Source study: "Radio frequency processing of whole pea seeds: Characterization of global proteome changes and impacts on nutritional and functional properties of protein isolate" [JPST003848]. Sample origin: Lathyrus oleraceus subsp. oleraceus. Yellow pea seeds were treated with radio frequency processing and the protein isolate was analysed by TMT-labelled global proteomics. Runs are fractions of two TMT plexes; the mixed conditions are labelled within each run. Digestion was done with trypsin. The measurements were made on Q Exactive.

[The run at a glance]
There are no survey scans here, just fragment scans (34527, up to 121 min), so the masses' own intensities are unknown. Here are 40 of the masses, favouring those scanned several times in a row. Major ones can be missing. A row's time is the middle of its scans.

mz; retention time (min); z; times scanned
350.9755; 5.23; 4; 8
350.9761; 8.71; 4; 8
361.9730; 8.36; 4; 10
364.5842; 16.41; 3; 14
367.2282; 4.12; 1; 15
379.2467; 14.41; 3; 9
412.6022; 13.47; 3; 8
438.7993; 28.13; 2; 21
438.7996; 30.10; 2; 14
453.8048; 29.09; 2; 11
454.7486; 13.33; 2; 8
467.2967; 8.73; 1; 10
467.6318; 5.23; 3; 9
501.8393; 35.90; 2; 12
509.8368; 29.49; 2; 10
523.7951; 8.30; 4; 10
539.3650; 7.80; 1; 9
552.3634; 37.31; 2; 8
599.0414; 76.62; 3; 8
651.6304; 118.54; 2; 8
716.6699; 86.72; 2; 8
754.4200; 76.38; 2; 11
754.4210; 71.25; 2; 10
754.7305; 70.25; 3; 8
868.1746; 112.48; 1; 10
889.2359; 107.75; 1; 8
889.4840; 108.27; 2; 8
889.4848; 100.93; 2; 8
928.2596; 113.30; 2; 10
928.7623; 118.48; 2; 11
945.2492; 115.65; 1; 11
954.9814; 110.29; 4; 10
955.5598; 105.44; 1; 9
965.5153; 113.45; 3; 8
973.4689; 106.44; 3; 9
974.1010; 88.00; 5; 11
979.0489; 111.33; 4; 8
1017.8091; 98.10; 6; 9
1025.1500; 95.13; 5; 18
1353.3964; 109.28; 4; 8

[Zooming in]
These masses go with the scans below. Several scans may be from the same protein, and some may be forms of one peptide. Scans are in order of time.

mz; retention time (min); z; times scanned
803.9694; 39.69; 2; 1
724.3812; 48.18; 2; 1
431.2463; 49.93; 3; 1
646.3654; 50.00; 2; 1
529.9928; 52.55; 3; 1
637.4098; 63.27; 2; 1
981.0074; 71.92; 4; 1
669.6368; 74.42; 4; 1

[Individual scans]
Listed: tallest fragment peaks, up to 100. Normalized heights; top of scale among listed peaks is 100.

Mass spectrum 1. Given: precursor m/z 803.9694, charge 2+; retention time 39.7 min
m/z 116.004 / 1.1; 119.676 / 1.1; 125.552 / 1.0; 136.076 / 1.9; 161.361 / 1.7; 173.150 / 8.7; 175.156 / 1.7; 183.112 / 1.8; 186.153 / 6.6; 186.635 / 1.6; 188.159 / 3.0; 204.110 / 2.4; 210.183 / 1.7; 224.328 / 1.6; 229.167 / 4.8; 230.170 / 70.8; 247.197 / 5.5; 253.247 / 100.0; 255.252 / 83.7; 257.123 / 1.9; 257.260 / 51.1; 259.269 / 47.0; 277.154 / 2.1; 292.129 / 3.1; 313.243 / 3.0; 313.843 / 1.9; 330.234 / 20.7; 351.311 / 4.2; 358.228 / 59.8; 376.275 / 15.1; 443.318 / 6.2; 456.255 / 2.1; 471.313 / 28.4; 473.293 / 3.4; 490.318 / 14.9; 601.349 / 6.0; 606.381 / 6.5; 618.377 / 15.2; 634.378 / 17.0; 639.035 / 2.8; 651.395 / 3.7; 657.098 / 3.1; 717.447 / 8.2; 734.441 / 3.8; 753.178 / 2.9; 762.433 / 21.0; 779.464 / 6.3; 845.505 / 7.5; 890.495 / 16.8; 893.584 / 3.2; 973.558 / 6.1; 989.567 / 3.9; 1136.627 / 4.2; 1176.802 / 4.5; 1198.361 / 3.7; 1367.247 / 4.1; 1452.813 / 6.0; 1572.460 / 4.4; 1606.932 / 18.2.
Top candidate: [TMT6plex]-QLYQQVQNK[TMT6plex]
Posterior probability: 0.99
Also possible: none
Source protein: Saposin B-type domain-containing protein (KIW84_011263, A0A9D4YM86)
Fragment annotation: Imm-Y 136.076 | intact tag 230.170 | a1 330.234 | b1 358.228 | y1 376.275 | a2 443.318 | b2 471.313 | y2-NH3 473.293 | y2 490.318 | y3-NH3 601.349 | a3 606.381 | y3 618.377 | b3 634.378 | y4 717.447 | a4 734.441 | b4 762.433 | y5 845.505 | b5 890.495 | y6 973.558 | b6 989.567 | y7 1136.627 | precursor 1606.932

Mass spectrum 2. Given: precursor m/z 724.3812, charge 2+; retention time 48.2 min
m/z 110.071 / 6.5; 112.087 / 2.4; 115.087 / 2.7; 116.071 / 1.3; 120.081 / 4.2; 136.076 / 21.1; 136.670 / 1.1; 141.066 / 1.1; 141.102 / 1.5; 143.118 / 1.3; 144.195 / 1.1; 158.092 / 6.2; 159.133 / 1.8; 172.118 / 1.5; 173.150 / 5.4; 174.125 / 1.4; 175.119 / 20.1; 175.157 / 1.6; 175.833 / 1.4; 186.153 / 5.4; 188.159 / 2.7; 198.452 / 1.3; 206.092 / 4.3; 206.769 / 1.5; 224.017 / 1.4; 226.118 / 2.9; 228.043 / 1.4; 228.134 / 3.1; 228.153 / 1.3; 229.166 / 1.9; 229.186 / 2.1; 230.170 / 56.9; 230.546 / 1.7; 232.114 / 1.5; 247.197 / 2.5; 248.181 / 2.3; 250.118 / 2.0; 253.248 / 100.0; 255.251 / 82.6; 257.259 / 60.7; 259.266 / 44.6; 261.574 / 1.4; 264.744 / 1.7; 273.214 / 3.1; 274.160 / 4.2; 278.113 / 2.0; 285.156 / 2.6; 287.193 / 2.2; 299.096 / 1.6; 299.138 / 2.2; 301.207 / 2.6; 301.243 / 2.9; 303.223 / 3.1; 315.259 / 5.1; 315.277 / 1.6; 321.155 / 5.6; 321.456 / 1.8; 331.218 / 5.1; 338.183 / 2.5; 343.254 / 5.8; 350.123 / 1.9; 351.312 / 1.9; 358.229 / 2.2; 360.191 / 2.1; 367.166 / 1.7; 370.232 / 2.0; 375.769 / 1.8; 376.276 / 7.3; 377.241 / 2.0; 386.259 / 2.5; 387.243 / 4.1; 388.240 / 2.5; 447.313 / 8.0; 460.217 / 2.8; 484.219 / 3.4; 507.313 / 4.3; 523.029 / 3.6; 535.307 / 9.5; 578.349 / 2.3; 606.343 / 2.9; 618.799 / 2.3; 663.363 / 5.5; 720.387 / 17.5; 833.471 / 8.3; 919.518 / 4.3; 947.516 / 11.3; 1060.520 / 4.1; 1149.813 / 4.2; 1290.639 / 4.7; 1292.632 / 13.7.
Top candidate: [TMT6plex]-TGFAGGLNYYR
Posterior probability: 0.99
Also possible: none
Source protein: soluble epoxide hydrolase (KIW84_030581, A0A9D4XQU0)
Fragment annotation: Imm-R-NH3 112.087 | Imm-F 120.081 | Imm-Y 136.076 | y1-NH3 158.092 | y1 175.119 | int(GGL) 228.134 | intact tag 230.170 | int(GLN) 285.156 | a1 303.223 | y2-NH3 321.155 | b1 331.218 | y2 338.183 | b2-H2O 370.232 | b2 388.240 | y3-NH3 484.219 | a3 507.313 | b3 535.307 | a4 578.349 | b4 606.343 | b5 663.363 | b6 720.387 | b7 833.471 | a8 919.518 | b8 947.516 | y9 1060.520

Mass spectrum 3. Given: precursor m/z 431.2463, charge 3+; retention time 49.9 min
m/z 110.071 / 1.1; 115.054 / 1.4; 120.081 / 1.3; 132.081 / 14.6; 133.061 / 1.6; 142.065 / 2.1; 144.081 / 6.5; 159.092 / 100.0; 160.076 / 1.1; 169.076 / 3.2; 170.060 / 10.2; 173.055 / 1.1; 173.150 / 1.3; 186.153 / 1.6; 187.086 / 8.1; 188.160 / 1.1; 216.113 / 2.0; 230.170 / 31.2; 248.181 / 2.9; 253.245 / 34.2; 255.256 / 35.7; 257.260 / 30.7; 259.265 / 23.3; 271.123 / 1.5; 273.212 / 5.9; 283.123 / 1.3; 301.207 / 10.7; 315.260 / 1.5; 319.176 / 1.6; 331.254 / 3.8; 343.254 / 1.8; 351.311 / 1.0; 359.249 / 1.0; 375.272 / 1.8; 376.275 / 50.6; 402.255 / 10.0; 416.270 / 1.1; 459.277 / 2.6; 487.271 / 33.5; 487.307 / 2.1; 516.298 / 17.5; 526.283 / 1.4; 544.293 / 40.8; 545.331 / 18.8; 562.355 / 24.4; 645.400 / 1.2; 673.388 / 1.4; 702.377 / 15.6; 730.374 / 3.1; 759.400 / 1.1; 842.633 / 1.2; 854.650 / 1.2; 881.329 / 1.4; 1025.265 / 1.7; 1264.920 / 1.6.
Top candidate: [TMT6plex]-AEGGWWK[TMT6plex]
Posterior probability: 0.95
Also possible: none
Source protein: Co-chaperone protein p23 (KIW84_030986, A0A9D4XR91)
Fragment annotation: Imm-W 159.092 | intact tag 230.170 | a1 273.212 | b1 301.207 | y1-NH3 359.249 | y1 376.275 | a2 402.255 | a3 459.277 | b3 487.271 | a4 516.298 | b4-H2O 526.283 | b4 544.293 | y2-NH3 545.331 | y2 562.355 | a5 702.377 | b5 730.374

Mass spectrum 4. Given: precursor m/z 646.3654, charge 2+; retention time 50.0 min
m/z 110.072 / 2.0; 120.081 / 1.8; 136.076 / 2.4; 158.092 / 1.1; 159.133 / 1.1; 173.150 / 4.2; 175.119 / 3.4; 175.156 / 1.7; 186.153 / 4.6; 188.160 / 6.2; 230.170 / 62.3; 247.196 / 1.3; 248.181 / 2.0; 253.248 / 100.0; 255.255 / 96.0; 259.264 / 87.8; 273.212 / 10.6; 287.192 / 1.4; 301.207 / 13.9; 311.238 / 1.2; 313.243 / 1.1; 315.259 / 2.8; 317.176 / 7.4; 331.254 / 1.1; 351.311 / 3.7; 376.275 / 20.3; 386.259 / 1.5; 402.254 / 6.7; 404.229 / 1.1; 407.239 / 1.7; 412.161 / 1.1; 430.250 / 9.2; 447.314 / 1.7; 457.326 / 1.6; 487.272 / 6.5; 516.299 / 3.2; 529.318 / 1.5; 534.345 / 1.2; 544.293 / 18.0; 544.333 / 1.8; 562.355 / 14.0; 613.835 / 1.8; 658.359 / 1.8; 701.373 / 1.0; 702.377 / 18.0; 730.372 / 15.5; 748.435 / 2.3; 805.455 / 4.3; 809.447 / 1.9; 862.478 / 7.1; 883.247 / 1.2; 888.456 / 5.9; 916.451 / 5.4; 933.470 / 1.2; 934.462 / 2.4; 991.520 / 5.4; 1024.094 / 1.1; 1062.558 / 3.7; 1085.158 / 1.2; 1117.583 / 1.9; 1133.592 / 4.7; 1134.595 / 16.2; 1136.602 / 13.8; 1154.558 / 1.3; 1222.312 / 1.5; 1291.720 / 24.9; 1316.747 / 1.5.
The same neutral mass as scan 3, in a different charge state and at about the same time. Shared peaks include that scan's b1, b3, b4, b5, y1 and y2.
Top candidate: [TMT6plex]-AEGGWWK[TMT6plex]
Posterior probability: 0.99
Also possible: none
Source protein: Co-chaperone protein p23 (KIW84_030986, A0A9D4XR91)
Fragment annotation: intact tag 230.170 | a1 273.212 | b1 301.207 | y1 376.275 | a2 402.254 | b2 430.250 | b3 487.272 | a4 516.299 | b4 544.293 | y2 562.355 | a5 702.377 | b5 730.372 | y3 748.435 | y4 805.455 | y5 862.478 | a6 888.456 | b6 916.451 | y6 991.520 | precursor 1291.720

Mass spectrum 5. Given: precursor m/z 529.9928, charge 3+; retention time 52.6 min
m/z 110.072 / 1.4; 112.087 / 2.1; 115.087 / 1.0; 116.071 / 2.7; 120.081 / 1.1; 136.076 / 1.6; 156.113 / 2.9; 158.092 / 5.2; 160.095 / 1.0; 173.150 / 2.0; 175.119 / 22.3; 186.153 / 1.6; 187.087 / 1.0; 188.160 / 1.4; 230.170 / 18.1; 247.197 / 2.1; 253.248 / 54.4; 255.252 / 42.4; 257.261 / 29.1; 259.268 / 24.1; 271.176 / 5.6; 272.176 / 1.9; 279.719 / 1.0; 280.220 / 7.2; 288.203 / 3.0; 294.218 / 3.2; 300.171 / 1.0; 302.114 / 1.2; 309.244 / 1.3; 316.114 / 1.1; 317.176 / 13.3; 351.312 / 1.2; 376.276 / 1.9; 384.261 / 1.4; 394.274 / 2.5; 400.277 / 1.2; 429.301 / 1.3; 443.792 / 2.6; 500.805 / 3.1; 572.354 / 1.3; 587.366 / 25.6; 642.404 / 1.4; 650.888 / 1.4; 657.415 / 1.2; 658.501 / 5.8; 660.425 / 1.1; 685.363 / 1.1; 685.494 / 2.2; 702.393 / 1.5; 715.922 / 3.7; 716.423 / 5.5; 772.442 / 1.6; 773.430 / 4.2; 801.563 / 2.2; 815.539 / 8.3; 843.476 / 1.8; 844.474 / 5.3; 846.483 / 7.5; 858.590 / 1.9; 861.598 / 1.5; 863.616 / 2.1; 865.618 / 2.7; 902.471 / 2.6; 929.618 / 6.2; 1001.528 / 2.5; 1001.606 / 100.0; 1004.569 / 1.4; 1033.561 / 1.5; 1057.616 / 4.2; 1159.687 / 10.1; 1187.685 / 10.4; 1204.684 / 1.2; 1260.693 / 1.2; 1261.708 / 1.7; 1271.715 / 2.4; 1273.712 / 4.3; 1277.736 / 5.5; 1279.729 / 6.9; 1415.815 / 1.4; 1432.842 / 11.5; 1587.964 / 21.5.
Top candidate: [TMT6plex]-K[TMT6plex]VEADWILR
Posterior probability: 0.99
Also possible: none
Source protein: Saposin B-type domain-containing protein (KIW84_011263, A0A9D4YM86)
Fragment annotation: Imm-R-NH3 112.087 | y1-NH3 158.092 | y1 175.119 | intact tag 230.170 | y2-NH3 271.176 | y2 288.203 | b1++ 294.218 | int(EAD) 316.114 | y3-NH3 384.261 | b4++ 443.792 | y4 587.366 | b7++ 650.888 | a2 658.501 | y5-NH3 685.363 | y5 702.393 | y6 773.430 | b3 815.539 | y7 902.471 | b5 1001.606 | a6 1159.687 | b6 1187.685 | precursor 1587.964

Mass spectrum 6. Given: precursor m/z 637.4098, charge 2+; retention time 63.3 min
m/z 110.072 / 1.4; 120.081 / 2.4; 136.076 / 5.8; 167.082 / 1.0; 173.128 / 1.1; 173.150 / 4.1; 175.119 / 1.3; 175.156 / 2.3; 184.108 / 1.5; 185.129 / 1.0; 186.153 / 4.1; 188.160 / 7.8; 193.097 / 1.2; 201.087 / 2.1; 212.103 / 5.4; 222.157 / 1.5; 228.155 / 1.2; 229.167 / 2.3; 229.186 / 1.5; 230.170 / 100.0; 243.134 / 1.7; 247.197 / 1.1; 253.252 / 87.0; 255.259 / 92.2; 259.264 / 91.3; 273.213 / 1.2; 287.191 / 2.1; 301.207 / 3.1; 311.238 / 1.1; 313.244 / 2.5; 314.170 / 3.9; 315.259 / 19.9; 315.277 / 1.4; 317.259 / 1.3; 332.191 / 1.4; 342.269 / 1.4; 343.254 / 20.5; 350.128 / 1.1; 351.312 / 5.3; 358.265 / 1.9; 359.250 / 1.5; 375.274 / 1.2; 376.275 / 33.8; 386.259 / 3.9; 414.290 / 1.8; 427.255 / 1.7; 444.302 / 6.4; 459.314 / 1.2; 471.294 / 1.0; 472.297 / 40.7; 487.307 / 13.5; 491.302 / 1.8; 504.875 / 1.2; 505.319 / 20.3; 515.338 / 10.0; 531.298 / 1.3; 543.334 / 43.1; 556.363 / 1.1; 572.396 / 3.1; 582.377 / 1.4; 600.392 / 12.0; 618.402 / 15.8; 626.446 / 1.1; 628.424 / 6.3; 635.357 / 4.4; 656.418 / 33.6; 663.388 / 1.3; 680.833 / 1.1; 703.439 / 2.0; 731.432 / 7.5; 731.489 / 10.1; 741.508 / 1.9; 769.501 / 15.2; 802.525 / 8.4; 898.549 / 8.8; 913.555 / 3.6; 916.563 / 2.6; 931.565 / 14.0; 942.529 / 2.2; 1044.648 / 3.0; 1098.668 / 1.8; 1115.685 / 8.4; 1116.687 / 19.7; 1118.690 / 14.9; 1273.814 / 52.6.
Top candidate: [TMT6plex]-IEALLEK[TMT6plex]
Posterior probability: 0.95
Also possible: none
Source protein: Uncharacterized protein (KIW84_032973, A0A9D4XWD7)
Fragment annotation: intact tag 230.170 | int(EAL) 314.170 | a1 315.259 | b1 343.254 | y1-H2O 358.265 | y1-NH3 359.250 | y1 376.275 | int(EALL) 427.255 | a2 444.302 | b2 472.297 | y2-H2O 487.307 | y2 505.319 | a3 515.338 | b3 543.334 | y3-H2O 600.392 | y3 618.402 | a4 628.424 | b4 656.418 | y4 731.489 | a5 741.508 | b5 769.501 | y5 802.525 | b6 898.549 | y6-H2O 913.555 | y6 931.565 | precursor 1273.814

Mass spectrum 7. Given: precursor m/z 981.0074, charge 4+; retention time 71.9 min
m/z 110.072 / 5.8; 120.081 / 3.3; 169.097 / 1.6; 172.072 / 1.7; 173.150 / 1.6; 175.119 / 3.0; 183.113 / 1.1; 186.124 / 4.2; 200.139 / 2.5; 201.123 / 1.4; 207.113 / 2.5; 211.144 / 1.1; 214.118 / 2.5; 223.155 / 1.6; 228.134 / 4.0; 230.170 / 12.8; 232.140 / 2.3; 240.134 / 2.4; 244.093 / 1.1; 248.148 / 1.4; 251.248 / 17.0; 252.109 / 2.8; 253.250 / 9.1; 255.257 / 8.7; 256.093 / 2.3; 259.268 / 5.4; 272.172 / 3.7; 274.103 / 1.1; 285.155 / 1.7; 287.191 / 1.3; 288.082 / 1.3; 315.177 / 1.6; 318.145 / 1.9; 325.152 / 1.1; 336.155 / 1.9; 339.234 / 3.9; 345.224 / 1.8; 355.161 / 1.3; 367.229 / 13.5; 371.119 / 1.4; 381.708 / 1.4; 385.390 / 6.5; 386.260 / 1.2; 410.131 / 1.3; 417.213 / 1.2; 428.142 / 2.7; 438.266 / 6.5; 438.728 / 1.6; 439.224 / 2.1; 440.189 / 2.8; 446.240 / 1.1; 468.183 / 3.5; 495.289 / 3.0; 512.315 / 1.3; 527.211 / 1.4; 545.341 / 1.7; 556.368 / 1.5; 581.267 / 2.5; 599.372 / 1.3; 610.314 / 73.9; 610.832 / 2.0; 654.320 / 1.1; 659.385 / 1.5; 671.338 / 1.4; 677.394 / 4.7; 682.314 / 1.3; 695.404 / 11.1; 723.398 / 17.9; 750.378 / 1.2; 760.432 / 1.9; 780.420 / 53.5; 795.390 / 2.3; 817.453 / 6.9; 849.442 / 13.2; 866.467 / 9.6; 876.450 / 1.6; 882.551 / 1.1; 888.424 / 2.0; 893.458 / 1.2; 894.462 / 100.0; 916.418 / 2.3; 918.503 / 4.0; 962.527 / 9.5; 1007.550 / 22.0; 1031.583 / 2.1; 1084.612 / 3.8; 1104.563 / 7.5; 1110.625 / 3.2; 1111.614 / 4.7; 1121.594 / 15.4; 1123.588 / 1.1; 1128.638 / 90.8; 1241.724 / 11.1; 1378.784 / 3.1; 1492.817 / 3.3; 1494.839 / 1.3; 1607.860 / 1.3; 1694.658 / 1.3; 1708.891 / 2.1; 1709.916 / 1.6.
Top candidate: [TMT6plex]-HAGDLGNINVGDDGTVSFTITDNHIPLTGTNSIIGR
Posterior probability: 0.99
Also possible: none
Source protein: Superoxide dismutase [Cu-Zn] (SODCC, Q02610)
Fragment annotation: Imm-H 110.072 | Imm-F 120.081 | int(GN) 172.072 | y1 175.119 | int(TV-H2O) 183.113 | int(NV-CO) 186.124 | int(NI-CO) 200.139 | int(TV) 201.123 | int(IP) 211.144 | int(NV) 214.118 | int(NI) 228.134 | intact tag 230.170 | y2 232.140 | int(AGD) 244.093 | b3++ 248.148 | int(NH) 252.109 | int(DGT-H2O) 256.093 | int(DGT) 274.103 | int(LGN) 285.155 | int(GDD) 288.082 | int(SFT-H2O) 318.145 | int(SFT) 336.155 | a1 339.234 | y3 345.224 | b1 367.229 | b6-H2O++ 381.708 | b2 438.266 | b7-H2O++ 438.728 | b7-NH3++ 439.224 | int(TDNH) 468.183 | b3 495.289 | y5 545.341 | b4 610.314 | b10++ 610.832 | y6 659.385 | a5 695.404 | b5 723.398 | y7 760.432 | b6 780.420 | y8 817.453 | a7 866.467 | b7-H2O 876.450 | b7 894.462 | y9 918.503 | b8 1007.550 | y10 1031.583 | y32+++ 1104.563 | y11-H2O 1110.625 | y11-NH3 1111.614 | b9 1121.594 | y11 1128.638 | y12 1241.724 | y13 1378.784 | y14 1492.817 | y15 1607.860 | y16 1708.891

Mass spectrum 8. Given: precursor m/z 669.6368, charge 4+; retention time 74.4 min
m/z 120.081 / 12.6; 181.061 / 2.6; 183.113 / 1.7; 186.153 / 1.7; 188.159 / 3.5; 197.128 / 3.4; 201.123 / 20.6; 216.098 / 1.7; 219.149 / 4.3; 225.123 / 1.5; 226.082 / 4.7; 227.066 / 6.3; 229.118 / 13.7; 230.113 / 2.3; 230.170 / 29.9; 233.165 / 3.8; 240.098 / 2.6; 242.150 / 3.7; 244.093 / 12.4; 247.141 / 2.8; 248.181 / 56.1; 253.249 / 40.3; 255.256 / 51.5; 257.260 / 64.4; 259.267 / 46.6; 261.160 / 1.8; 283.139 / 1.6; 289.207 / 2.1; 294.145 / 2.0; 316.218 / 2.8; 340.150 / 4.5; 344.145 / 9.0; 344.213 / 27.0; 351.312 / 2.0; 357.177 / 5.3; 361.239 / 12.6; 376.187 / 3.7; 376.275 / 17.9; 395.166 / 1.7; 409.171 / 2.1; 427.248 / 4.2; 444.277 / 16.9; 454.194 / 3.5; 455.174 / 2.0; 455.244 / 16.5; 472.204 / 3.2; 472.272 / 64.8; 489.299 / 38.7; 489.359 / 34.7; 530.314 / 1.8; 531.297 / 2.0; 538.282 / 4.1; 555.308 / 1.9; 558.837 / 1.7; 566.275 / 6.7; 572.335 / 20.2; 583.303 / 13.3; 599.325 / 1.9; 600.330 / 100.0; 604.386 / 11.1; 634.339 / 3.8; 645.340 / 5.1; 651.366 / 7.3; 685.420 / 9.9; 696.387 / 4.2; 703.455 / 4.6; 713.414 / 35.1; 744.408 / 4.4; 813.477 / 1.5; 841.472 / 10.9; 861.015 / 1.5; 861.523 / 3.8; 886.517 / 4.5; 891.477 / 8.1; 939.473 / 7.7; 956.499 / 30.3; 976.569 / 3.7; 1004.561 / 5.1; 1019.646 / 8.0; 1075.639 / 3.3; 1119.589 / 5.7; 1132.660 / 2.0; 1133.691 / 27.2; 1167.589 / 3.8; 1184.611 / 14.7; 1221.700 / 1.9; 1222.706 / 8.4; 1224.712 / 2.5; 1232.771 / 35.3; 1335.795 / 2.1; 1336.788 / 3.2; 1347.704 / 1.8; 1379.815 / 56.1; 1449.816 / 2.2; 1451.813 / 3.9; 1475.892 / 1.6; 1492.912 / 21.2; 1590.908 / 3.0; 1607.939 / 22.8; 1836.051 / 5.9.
Top candidate: none found

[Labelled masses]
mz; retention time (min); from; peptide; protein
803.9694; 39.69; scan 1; [TMT6plex]-QLYQQVQNK[TMT6plex]; Saposin B-type domain-containing protein (A0A9D4YM86)
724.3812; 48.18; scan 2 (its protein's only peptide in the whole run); [TMT6plex]-TGFAGGLNYYR; soluble epoxide hydrolase (A0A9D4XQU0) (rests on one peptide)
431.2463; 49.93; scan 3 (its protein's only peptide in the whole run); [TMT6plex]-AEGGWWK[TMT6plex]; Co-chaperone protein p23 (A0A9D4XR91) (rests on one peptide)
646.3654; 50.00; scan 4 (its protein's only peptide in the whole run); [TMT6plex]-AEGGWWK[TMT6plex]; Co-chaperone protein p23 (A0A9D4XR91) (rests on one peptide)
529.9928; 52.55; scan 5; [TMT6plex]-K[TMT6plex]VEADWILR; Saposin B-type domain-containing protein (A0A9D4YM86)
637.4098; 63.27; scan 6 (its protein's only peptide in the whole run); [TMT6plex]-IEALLEK[TMT6plex]; Uncharacterized protein (A0A9D4XWD7) (rests on one peptide)
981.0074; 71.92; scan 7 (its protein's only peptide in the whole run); [TMT6plex]-HAGDLGNINVGDDGTVSFTITDNHIPLTGTNSIIGR; SODCC (rests on one peptide)
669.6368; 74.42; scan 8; unknown; -

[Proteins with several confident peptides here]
- Scans 1 and 5: 2 peptides of Saposin B-type domain-containing protein (KIW84_011263, A0A9D4YM86). These scans cover residues 49-57 and 83-91 of its 298 residues.